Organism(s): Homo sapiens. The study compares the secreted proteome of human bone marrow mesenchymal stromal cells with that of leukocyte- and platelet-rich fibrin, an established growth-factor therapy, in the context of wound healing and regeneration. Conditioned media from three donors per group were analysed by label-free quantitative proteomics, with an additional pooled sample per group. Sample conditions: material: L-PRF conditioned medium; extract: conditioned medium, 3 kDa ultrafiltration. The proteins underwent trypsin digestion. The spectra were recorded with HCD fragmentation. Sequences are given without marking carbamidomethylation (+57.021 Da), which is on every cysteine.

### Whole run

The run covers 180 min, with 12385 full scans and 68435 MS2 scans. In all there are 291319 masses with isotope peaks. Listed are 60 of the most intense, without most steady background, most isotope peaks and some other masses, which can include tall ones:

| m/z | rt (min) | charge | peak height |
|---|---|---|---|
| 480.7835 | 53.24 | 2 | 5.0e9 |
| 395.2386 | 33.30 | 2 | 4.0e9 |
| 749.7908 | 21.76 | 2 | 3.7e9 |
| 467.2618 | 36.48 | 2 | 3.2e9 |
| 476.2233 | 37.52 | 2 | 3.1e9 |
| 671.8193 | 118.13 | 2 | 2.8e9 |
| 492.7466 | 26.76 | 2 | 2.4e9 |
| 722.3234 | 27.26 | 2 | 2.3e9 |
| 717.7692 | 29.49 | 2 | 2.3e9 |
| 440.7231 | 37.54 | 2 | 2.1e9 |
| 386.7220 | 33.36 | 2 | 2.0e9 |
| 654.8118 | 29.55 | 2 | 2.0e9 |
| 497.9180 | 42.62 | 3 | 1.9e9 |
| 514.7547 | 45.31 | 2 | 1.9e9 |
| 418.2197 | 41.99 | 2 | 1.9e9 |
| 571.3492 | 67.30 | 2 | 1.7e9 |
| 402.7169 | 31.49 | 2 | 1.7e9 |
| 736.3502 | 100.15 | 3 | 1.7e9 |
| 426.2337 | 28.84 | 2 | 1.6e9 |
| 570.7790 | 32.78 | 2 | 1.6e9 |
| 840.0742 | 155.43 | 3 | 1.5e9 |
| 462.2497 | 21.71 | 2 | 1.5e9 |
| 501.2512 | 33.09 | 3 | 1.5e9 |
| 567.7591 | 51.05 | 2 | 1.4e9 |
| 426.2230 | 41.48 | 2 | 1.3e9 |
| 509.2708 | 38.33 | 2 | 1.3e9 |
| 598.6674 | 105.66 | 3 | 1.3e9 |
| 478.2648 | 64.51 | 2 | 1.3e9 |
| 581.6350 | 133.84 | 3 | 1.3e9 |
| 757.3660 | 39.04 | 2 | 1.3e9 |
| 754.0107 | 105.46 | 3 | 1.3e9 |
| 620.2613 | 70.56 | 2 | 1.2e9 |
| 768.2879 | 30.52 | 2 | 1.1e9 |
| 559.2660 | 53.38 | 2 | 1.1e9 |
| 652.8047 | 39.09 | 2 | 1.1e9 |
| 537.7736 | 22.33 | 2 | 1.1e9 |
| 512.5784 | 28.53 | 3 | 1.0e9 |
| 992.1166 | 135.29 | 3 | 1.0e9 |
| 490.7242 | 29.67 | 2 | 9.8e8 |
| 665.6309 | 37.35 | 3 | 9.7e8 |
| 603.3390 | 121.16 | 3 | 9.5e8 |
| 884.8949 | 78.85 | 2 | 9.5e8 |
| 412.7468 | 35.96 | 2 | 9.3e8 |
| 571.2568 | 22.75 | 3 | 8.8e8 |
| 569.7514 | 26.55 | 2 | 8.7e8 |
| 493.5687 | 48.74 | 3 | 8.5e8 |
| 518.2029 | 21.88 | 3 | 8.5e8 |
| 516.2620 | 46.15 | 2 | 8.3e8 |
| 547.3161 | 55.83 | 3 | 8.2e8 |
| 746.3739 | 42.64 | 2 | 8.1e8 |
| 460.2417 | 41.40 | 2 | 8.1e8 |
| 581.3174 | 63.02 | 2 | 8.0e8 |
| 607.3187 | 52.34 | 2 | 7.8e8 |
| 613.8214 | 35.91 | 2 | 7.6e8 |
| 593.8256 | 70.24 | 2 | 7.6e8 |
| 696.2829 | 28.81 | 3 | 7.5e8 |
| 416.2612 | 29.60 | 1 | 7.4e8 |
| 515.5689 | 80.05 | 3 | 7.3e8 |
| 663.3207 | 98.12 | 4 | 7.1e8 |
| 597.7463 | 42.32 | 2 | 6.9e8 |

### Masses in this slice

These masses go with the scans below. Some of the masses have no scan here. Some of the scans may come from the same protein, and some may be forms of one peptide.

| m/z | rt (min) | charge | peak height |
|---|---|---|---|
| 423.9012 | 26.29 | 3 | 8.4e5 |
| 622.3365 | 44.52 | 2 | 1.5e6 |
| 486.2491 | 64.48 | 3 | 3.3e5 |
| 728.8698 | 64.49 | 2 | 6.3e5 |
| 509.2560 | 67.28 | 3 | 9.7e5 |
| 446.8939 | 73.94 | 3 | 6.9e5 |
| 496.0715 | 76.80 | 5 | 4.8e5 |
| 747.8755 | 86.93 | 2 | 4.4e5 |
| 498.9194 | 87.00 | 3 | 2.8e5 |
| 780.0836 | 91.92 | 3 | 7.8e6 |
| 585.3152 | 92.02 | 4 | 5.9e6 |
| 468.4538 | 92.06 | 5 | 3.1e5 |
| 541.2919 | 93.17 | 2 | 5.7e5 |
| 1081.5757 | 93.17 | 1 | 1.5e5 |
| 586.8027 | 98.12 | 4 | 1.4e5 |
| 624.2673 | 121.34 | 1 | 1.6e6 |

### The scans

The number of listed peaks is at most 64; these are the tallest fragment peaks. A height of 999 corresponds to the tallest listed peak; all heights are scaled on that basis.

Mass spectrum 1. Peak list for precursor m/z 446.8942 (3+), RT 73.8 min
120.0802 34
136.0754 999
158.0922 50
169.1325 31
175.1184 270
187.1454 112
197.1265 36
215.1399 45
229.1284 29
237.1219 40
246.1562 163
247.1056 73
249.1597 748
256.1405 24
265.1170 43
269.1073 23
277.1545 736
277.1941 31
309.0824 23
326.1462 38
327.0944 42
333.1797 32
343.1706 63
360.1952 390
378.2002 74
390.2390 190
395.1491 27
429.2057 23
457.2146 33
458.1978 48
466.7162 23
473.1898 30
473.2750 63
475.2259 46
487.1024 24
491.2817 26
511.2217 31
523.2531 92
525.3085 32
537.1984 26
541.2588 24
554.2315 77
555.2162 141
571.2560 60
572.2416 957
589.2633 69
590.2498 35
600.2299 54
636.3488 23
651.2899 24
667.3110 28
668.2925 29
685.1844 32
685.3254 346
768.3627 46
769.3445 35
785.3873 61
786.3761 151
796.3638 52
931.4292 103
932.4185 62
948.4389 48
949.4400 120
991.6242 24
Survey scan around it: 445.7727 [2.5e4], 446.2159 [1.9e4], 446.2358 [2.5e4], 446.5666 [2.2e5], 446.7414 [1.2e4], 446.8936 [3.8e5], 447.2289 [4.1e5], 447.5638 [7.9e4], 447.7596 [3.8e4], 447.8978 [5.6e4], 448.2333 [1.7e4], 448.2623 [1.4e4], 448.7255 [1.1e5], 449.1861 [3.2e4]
Ranked matches:
#1 IYLYTLN(-nh3)DNAR	uncertain
#2 IYLYTLNDN(-nh3)AR	outside chance
Too few site-determining ions to place the modification firmly.
Source protein: Fibronectin (FN1, P02751), if the peptide is right
Assigned peaks, taking the likeliest candidate:
- imm. Y, 136.0754
- y1-NH3, 158.0922
- y1, 175.1184
- int TL-CO, 187.1454
- int TL-H2O, 197.1265
- int TL, 215.1399
- y2-NH3, 229.1284
- int YT-CO, 237.1219
- y2, 246.1562
- int YT-H2O, 247.1056
- a2, 249.1597
- int YT, 265.1170
- b2, 277.1545
- int N(-nh3)DN, 327.0944
- y6 2+, 343.1706
- y3, 360.1952
- int LYT, 378.2002
- b3, 390.2390
- y4-H2O, 457.2146
- y4-NH3, 458.1978
- y4, 475.2259
- y9-NH3 2+, 523.2531
- y5-H2O, 554.2315
- y5-NH3, 555.2162
- y5, 572.2416
- y6-H2O, 667.3110
- y6, 685.3254
- y7-H2O, 768.3627
- y7-NH3, 769.3445
- y7, 786.3761
- y8-H2O, 931.4292
- y8-NH3, 932.4185
- y8, 949.4400

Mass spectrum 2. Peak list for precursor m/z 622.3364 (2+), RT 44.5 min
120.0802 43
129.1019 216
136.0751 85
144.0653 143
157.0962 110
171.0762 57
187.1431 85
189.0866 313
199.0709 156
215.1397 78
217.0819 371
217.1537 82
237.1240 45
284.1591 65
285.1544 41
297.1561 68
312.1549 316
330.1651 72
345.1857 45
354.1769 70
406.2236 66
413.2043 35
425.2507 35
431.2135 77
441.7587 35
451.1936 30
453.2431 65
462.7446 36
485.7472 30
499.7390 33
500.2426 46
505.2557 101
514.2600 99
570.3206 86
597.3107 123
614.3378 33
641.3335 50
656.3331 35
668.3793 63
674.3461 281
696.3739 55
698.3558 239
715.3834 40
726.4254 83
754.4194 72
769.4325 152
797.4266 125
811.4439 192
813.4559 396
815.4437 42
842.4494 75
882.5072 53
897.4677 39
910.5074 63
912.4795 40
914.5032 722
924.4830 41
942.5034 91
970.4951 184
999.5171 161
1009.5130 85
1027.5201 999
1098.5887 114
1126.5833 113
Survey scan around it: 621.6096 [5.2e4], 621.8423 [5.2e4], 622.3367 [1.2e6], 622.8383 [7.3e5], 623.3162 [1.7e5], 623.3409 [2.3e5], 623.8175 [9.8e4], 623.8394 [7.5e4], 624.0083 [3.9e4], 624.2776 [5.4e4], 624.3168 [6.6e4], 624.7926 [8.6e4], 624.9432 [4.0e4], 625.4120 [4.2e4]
Ranked matches:
#1 DTLTSRPAQGVV	secure
Source protein: Fibronectin (FN1, P02751)
Assigned peaks:
- int GV-CO, 129.1019
- int GV, 157.0962
- int TL-CO, 187.1431
- a2, 189.0866
- b2-H2O, 199.0709
- int TL, 215.1397
- b2, 217.0819
- y2, 217.1537
- int QGV, 285.1544
- int PAQ, 297.1561
- b3-H2O, 312.1549
- b3, 330.1651
- int TSR, 345.1857
- int PAQG, 354.1769
- b4-H2O, 413.2043
- b4, 431.2135
- int PAQGV, 453.2431
- b9 2+, 485.7472
- b10-H2O 2+, 505.2557
- b10 2+, 514.2600
- y6, 570.3206
- b6-H2O, 656.3331
- b6, 674.3461
- y7, 726.4254
- y8, 813.4559
- y9-NH3, 897.4677
- y9, 914.5032
- a9, 942.5034
- b9, 970.4951
- a10, 999.5171
- b10-H2O, 1009.5130
- b10, 1027.5201
- a11, 1098.5887
- b11, 1126.5833

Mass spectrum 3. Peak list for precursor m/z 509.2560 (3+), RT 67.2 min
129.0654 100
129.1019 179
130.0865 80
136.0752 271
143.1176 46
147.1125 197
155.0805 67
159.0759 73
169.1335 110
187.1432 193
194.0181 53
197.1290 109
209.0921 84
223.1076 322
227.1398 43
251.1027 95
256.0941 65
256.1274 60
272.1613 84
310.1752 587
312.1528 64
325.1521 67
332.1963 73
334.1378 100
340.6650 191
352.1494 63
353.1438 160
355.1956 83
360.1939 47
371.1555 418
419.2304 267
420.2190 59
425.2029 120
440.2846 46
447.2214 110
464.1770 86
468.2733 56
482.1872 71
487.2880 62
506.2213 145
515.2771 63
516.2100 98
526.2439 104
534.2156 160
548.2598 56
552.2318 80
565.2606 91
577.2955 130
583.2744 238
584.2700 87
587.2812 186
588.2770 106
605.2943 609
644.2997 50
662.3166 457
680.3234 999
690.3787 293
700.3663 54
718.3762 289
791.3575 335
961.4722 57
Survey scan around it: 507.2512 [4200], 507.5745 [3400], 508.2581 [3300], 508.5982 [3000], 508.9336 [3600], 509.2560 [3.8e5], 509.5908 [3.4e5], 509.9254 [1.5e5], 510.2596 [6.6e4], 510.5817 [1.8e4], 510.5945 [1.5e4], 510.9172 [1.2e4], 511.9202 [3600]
Ranked matches:
#1 SYTIT(-h2o)GLQPGTDYK	favoured
#2 SYT(-h2o)ITGLQPGTDYK	outside chance
Too few site-determining ions to place the modification firmly.
Source protein: Fibronectin (FN1, P02751)
Assigned peaks, taking the likeliest candidate:
- y1-H2O, 129.1019
- y1-NH3, 130.0865
- imm. Y, 136.0752
- y1, 147.1125
- int PG, 155.0805
- int GT, 159.0759
- int IT(-h2o)-CO, 169.1335
- int IT(-h2o), 197.1290
- a2, 223.1076
- b2, 251.1027
- int PGT, 256.1274
- y2, 310.1752
- b3-H2O, 334.1378
- y6 2+, 340.6650
- b3, 352.1494
- int TIT(-h2o)G, 355.1956
- int PGTD, 371.1555
- y3, 425.2029
- b4-H2O, 447.2214
- y4, 526.2439
- int PGTDY, 534.2156
- y5-H2O, 565.2606
- a6, 577.2955
- y5, 583.2744
- b6-H2O, 587.2812
- b6, 605.2943
- y6-H2O, 662.3166
- y6, 680.3234
- a7, 690.3787
- b7-H2O, 700.3663
- b7, 718.3762
- y7-NH3, 791.3575

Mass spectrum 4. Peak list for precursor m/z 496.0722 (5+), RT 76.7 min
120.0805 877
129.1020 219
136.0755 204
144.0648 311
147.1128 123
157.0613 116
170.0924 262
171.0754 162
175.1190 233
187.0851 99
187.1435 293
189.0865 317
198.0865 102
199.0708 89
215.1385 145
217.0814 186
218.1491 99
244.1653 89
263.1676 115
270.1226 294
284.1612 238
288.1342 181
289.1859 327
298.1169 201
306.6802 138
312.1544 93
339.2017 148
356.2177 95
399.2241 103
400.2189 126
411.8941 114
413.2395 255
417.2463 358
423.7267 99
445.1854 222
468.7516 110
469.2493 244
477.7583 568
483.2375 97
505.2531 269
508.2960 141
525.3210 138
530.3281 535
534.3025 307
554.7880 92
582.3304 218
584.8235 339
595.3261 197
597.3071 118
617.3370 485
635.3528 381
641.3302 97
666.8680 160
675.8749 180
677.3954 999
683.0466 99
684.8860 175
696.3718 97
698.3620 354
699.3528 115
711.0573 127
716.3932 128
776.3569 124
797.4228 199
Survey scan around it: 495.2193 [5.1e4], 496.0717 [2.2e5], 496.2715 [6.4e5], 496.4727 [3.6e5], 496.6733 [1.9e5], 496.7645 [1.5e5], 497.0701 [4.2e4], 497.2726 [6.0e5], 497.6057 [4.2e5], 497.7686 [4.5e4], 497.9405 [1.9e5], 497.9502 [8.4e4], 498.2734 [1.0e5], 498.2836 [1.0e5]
Ranked matches: no confident match

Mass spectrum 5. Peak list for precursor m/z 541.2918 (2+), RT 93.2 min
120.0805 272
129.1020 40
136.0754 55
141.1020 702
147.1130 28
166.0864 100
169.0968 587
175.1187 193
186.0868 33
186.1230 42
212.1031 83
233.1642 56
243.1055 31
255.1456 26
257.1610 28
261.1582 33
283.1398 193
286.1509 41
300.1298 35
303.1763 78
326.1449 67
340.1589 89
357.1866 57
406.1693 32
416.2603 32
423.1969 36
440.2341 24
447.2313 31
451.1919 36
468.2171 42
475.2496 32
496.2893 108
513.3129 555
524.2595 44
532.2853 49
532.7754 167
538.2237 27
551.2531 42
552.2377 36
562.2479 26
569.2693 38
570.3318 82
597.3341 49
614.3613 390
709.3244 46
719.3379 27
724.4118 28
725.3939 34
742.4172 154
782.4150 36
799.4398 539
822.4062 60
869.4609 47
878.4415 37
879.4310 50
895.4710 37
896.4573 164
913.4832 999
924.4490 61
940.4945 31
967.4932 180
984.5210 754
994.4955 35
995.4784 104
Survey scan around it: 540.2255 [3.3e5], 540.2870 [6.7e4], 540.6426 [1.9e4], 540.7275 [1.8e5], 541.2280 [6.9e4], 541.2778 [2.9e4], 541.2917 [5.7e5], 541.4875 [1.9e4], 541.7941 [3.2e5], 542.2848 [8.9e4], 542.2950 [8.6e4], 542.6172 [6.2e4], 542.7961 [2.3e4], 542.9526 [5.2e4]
Ranked matches:
#1 PANGQTPIQR	secure
Source protein: Fibronectin (FN1, P02751)
Assigned peaks:
- a2, 141.1020
- b2, 169.0968
- y1, 175.1187
- int AN, 186.0868
- a3, 255.1456
- b3, 283.1398
- y2-NH3, 286.1509
- int NGQ, 300.1298
- y2, 303.1763
- b4, 340.1589
- y3, 416.2603
- b5-NH3, 451.1919
- b5, 468.2171
- y4-NH3, 496.2893
- y4, 513.3129
- p-H2O 2+, 532.2853
- p-NH3 2+, 532.7754
- b6-H2O, 551.2531
- b6-NH3, 552.2377
- b6, 569.2693
- y5-NH3, 597.3341
- y5, 614.3613
- y6-H2O, 724.4118
- y6-NH3, 725.3939
- y6, 742.4172
- y7-NH3, 782.4150
- y7, 799.4398
- y8-H2O, 895.4710
- y8-NH3, 896.4573
- y8, 913.4832
- y9-NH3, 967.4932
- y9, 984.5210

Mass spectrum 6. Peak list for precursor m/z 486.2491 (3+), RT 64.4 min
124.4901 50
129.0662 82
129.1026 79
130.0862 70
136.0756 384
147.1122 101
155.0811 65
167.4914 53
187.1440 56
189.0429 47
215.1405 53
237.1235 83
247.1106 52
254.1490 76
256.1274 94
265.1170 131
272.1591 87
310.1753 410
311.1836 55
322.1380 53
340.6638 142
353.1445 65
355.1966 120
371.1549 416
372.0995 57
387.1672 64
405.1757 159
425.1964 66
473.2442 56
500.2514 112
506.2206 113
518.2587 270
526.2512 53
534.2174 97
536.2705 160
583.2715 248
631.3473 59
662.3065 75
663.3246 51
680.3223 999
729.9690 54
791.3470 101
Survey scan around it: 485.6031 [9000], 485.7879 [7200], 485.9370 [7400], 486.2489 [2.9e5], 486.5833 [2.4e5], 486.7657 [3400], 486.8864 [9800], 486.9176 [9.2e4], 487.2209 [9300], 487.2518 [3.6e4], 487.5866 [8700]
Ranked matches:
#1 YTITGLQPGTDYK	secure
Source protein: Fibronectin (FN1, P02751)
Assigned peaks:
- y1-H2O, 129.1026
- y1-NH3, 130.0862
- imm. Y, 136.0756
- y1, 147.1122
- int PG, 155.0811
- a2, 237.1235
- b2-H2O, 247.1106
- int ITG-H2O, 254.1490
- int PGT, 256.1274
- b2, 265.1170
- int ITG, 272.1591
- y2, 310.1753
- y6 2+, 340.6638
- int PGTD, 371.1549
- y3, 425.1964
- b5-H2O, 518.2587
- y4, 526.2512
- int PGTDY, 534.2174
- b5, 536.2705
- y5, 583.2715
- b6-H2O, 631.3473
- y6-H2O, 662.3065
- y6, 680.3223
- y7-NH3, 791.3470

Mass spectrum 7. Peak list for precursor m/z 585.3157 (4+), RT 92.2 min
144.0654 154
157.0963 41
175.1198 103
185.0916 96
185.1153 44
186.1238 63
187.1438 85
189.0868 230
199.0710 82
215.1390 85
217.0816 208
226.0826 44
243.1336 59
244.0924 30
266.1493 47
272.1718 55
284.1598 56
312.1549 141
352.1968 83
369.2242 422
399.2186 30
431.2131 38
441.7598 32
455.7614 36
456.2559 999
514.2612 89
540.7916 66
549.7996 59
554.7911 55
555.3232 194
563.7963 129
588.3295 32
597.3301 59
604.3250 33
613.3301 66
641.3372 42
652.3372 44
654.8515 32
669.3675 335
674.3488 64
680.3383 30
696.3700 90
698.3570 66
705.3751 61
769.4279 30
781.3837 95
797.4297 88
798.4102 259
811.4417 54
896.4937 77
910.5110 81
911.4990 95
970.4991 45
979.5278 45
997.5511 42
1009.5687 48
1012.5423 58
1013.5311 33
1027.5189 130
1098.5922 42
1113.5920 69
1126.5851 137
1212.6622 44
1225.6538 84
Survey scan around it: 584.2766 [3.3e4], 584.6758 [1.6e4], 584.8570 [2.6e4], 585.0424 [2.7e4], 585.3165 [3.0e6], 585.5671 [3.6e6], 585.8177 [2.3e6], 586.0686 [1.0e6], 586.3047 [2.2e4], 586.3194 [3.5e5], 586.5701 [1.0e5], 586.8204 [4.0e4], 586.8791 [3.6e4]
Against scan 2, this peptide measures about 1094.58 Da heavier. The peaks in common include that scan's b2, b4, b6, b9, b10, b10 2+ and b11.
Ranked matches:
#1 DTLTSRPAQGVVTTLENVSPPR	secure
Source protein: Fibronectin (FN1, P02751)
Assigned peaks:
- int GV, 157.0963
- y1, 175.1198
- int SP, 185.0916
- y3 2+, 185.1153
- int TL-CO, 187.1438
- a2, 189.0868
- b2-H2O, 199.0710
- int TL, 215.1390
- b2, 217.0816
- int EN-H2O, 226.0826
- int LE, 243.1336
- int EN, 244.0924
- int VSP-H2O, 266.1493
- y2, 272.1718
- int VSP, 284.1598
- b3-H2O, 312.1549
- y3-NH3, 352.1968
- y3, 369.2242
- b4, 431.2131
- y4, 456.2559
- b10 2+, 514.2612
- b11-H2O 2+, 554.7911
- y5, 555.3232
- b11 2+, 563.7963
- b12-H2O 2+, 604.3250
- b12 2+, 613.3301
- y6-NH3, 652.3372
- b13-H2O 2+, 654.8515
- y6, 669.3675
- b6, 674.3488
- b14-H2O 2+, 705.3751
- y7-NH3, 781.3837
- y7, 798.4102
- y8, 911.4990
- b9, 970.4991
- y9, 1012.5423
- b10, 1027.5189
- a11, 1098.5922
- y10, 1113.5920
- b11, 1126.5851
- y11, 1212.6622
- b12, 1225.6538

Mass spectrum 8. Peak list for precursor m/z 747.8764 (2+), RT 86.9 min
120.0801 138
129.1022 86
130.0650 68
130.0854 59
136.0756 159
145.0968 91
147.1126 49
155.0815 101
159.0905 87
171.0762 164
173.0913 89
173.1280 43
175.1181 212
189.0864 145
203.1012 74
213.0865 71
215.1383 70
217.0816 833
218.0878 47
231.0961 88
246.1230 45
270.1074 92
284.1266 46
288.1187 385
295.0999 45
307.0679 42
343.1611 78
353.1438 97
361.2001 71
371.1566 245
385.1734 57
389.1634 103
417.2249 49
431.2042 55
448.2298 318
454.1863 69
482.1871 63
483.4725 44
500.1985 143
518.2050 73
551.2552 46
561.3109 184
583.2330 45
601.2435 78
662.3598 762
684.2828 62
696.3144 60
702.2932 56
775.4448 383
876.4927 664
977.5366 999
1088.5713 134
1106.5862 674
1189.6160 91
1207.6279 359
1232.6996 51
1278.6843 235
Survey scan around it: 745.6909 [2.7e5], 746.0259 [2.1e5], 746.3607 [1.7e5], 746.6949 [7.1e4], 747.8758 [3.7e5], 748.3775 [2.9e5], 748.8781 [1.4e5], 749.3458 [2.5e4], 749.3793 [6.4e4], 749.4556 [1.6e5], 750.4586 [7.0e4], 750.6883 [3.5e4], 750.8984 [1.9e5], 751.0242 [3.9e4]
Ranked matches:
#1 TDATETTITISWR	secure
Source protein: Fibronectin (FN1, P02751)
Assigned peaks:
- int AT-CO, 145.0968
- int AT-H2O, 155.0815
- imm. W, 159.0905
- int AT, 173.0913
- y1, 175.1181
- a2, 189.0864
- int TT, 203.1012
- int TE-H2O, 213.0865
- int TI, 215.1383
- b2, 217.0816
- int TE, 231.0961
- b3-H2O, 270.1074
- b3, 288.1187
- y2, 361.2001
- b4-H2O, 371.1566
- b4, 389.1634
- y3-NH3, 431.2042
- y3, 448.2298
- b5-H2O, 500.1985
- b5, 518.2050
- y4, 561.3109
- b6-H2O, 601.2435
- y5, 662.3598
- b7-H2O, 702.2932
- y6, 775.4448
- y7, 876.4927
- y8, 977.5366
- y9-H2O, 1088.5713
- y9, 1106.5862
- y10-H2O, 1189.6160
- y10, 1207.6279
- y11, 1278.6843

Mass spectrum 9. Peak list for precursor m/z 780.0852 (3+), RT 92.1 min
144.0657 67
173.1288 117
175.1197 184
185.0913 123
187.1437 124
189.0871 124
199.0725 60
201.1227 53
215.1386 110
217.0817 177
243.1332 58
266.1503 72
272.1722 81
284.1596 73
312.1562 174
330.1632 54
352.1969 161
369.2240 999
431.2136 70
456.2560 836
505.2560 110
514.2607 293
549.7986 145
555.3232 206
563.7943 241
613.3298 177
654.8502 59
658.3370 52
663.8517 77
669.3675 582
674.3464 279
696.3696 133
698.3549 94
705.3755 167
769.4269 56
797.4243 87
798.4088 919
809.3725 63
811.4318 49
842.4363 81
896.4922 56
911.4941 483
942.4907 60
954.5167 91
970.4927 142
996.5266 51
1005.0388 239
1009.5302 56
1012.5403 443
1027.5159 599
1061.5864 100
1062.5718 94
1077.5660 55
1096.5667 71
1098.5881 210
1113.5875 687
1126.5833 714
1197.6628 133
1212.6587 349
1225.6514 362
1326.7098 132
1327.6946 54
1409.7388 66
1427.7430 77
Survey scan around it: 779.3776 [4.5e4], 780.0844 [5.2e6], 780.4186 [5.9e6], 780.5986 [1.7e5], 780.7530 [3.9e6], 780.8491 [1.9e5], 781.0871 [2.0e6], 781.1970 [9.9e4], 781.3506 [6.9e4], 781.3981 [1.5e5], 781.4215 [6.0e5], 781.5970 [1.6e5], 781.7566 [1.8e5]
The same neutral mass as scan 7, in a different charge state and at about the same time. Recurring here: scan 7's y4, y5, y6, y7, y8, y9, y10 and y11.
Ranked matches:
#1 DTLTSRPAQGVVTTLENVSPPR	secure
Source protein: Fibronectin (FN1, P02751)
Assigned peaks:
- int VT-CO, 173.1288
- y1, 175.1197
- int SP, 185.0913
- int TL-CO, 187.1437
- a2, 189.0871
- b2-H2O, 199.0725
- int VT, 201.1227
- int TL, 215.1386
- b2, 217.0817
- int LE, 243.1332
- int VSP-H2O, 266.1503
- y2, 272.1722
- int VSP, 284.1596
- b3-H2O, 312.1562
- b3, 330.1632
- y3-NH3, 352.1969
- y3, 369.2240
- b4, 431.2136
- y4, 456.2560
- b10-H2O 2+, 505.2560
- b10 2+, 514.2607
- y5, 555.3232
- b11 2+, 563.7943
- b12 2+, 613.3298
- b13-H2O 2+, 654.8502
- b13 2+, 663.8517
- y6, 669.3675
- b6, 674.3464
- b14-H2O 2+, 705.3755
- y7, 798.4088
- b8, 842.4363
- y8, 911.4941
- y18 2+, 954.5167
- b9, 970.4927
- y19-NH3 2+, 996.5266
- y19 2+, 1005.0388
- y9, 1012.5403
- b10, 1027.5159
- y20 2+, 1061.5864
- y10-NH3, 1096.5667
- a11, 1098.5881
- y10, 1113.5875
- b11, 1126.5833
- a12, 1197.6628
- y11, 1212.6587
- b12, 1225.6514
- b13, 1326.7098
- b14-H2O, 1409.7388
- b14, 1427.7430

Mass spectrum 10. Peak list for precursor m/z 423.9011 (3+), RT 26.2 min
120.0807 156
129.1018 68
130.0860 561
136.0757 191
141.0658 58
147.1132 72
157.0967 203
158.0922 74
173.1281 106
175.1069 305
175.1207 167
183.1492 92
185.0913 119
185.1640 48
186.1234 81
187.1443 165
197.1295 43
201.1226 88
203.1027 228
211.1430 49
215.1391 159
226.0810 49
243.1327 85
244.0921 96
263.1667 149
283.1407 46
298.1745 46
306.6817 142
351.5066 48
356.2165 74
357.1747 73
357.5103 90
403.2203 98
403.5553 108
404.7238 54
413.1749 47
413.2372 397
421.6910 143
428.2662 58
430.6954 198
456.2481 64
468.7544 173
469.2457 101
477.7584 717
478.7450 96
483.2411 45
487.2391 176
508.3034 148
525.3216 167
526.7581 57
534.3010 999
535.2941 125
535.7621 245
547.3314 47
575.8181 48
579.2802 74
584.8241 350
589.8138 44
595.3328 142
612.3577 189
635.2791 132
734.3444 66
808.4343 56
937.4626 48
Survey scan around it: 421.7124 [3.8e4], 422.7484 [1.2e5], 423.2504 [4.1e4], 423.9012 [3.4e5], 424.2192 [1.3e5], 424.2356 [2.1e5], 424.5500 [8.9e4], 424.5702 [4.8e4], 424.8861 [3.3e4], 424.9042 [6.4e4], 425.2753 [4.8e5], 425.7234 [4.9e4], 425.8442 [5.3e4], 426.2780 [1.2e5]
Ranked matches:
#1 TTLENVSPPRR	secure
Source protein: Fibronectin (FN1, P02751)
Assigned peaks:
- y1-NH3, 158.0922
- a2, 175.1069
- y1, 175.1207
- b2-H2O, 185.0913
- int TL-CO, 187.1443
- int TL-H2O, 197.1295
- b2, 203.1027
- int TL, 215.1391
- int EN-H2O, 226.0810
- int LE, 243.1327
- int EN, 244.0921
- y4 2+, 263.1667
- b3-H2O, 298.1745
- y5 2+, 306.6817
- y6 2+, 356.2165
- int LEN, 357.1747
- y7-NH3 2+, 404.7238
- y7 2+, 413.2372
- int LENV, 456.2481
- y8-H2O 2+, 468.7544
- y8-NH3 2+, 469.2457
- y8 2+, 477.7584
- y4-NH3, 508.3034
- y4, 525.3216
- y9 2+, 534.3010
- y10-H2O 2+, 575.8181
- y10 2+, 584.8241
- y5-NH3, 595.3328
- y5, 612.3577
- y7-NH3, 808.4343

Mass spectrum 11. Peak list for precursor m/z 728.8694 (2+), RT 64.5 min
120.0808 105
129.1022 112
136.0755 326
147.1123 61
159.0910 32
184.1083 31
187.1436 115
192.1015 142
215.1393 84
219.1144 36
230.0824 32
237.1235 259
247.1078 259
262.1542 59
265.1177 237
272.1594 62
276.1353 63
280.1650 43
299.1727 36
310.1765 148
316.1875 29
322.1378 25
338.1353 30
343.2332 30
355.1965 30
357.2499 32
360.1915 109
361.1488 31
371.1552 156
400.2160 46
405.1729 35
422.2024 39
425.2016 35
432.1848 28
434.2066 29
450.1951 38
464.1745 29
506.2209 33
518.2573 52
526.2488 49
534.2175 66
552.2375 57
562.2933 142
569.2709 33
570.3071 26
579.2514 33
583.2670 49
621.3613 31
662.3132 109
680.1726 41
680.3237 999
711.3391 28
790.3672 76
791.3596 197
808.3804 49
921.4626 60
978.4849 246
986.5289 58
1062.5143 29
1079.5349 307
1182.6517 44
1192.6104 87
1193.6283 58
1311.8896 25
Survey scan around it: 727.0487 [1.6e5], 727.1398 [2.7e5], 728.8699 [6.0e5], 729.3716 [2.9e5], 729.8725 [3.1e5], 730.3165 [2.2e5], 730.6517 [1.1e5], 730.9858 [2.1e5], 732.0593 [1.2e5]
The same neutral mass as scan 6, at another charge and at about the same time. The peaks in common include that scan's b2, y1, y2, y3, y4, y5 and y6.
Ranked matches:
#1 YTITGLQPGTDYK	secure
Source protein: Fibronectin (FN1, P02751)
Assigned peaks:
- y1-H2O, 129.1022
- imm. Y, 136.0755
- y1, 147.1123
- int TI-CO, 187.1436
- int TI, 215.1393
- a2, 237.1235
- b2-H2O, 247.1078
- b2, 265.1177
- int ITG, 272.1594
- int GLQ, 299.1727
- y2, 310.1765
- int TIT, 316.1875
- b3-H2O, 360.1915
- int PGTD, 371.1552
- int TGLQ, 400.2160
- y3, 425.2016
- b5-H2O, 518.2573
- y4, 526.2488
- int PGTDY, 534.2175
- y5, 583.2670
- y6-H2O, 662.3132
- y6, 680.3237
- y7-H2O, 790.3672
- y7-NH3, 791.3596
- y7, 808.3804
- y8, 921.4626
- y9, 978.4849
- y10-NH3, 1062.5143
- y10, 1079.5349
- y11, 1192.6104

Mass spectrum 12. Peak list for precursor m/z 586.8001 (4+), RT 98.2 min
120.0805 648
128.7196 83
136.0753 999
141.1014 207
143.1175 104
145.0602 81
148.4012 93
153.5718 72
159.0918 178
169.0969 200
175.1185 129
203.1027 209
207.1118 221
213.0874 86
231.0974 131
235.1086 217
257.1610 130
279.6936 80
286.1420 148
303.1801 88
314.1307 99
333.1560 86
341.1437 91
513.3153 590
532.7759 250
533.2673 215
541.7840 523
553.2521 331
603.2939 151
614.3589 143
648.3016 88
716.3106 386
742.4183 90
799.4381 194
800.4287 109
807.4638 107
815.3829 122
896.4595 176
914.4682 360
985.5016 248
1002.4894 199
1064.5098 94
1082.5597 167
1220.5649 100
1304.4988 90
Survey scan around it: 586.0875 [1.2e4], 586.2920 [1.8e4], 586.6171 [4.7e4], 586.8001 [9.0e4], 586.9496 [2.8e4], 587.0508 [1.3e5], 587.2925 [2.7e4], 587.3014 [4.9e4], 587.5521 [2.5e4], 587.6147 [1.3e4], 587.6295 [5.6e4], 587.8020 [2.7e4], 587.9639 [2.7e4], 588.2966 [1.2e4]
Compared with scan 5, this peptide measures about 1262.60 Da heavier. The peaks in common include that scan's y1, y2, y4, y5, y6 and y7.
Ranked matches:
#1 TETITGFQVDAVPAN(deam)GQTPIQR	secure
Source protein: Fibronectin (FN1, P02751)
Assigned peaks:
- imm. F, 120.0805
- int PA-CO, 141.1014
- int PA, 169.0969
- y1, 175.1185
- a2, 203.1027
- b2-H2O, 213.0874
- b2, 231.0974
- y4 2+, 257.1610
- int VDA, 286.1420
- y2, 303.1801
- b3-H2O, 314.1307
- int GFQ, 333.1560
- int PAN(deam)G, 341.1437
- y4, 513.3153
- y10-H2O 2+, 532.7759
- y10-NH3 2+, 533.2673
- y10 2+, 541.7840
- b6, 603.2939
- y5, 614.3589
- y6, 742.4183
- y7, 799.4381
- y8-H2O, 896.4595
- y8, 914.4682
- y9, 985.5016
- y10, 1082.5597

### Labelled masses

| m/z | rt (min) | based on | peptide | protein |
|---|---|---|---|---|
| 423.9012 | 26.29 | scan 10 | TTLENVSPPRR | FN1 |
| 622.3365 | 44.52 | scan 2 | DTLTSRPAQGVV | FN1 |
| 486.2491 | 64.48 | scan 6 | YTITGLQPGTDYK | FN1 |
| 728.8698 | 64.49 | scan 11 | YTITGLQPGTDYK | FN1 |
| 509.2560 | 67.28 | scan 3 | SYTIT(-h2o)GLQPGTDYK (site uncertain) | FN1 |
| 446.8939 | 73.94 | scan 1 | IYLYTLN(-nh3)DNAR (uncertain) | FN1, if the peptide is right |
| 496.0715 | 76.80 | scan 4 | unknown | - |
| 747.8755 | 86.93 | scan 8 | TDATETTITISWR | FN1 |
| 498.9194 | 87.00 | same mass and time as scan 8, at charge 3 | TDATETTITISWR | FN1 |
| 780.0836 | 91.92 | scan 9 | DTLTSRPAQGVVTTLENVSPPR | FN1 |
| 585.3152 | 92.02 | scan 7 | DTLTSRPAQGVVTTLENVSPPR | FN1 |
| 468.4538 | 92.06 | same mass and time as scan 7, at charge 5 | DTLTSRPAQGVVTTLENVSPPR | FN1 |
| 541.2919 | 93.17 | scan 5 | PANGQTPIQR | FN1 |
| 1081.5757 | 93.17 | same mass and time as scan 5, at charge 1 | PANGQTPIQR | FN1 |
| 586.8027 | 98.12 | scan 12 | TETITGFQVDAVPAN(deam)GQTPIQR | FN1 |
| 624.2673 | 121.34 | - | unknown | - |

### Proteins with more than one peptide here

- Scans 2, 3, 5, 6, 7, 8, 9, 10, 11 and 12: 8 peptides of Fibronectin (FN1, P02751). These scans cover residues 1888-1910, 1914-1926, 1929-1950 and 1958-1971 of its 2477 residues. Scan 1 may belong here too.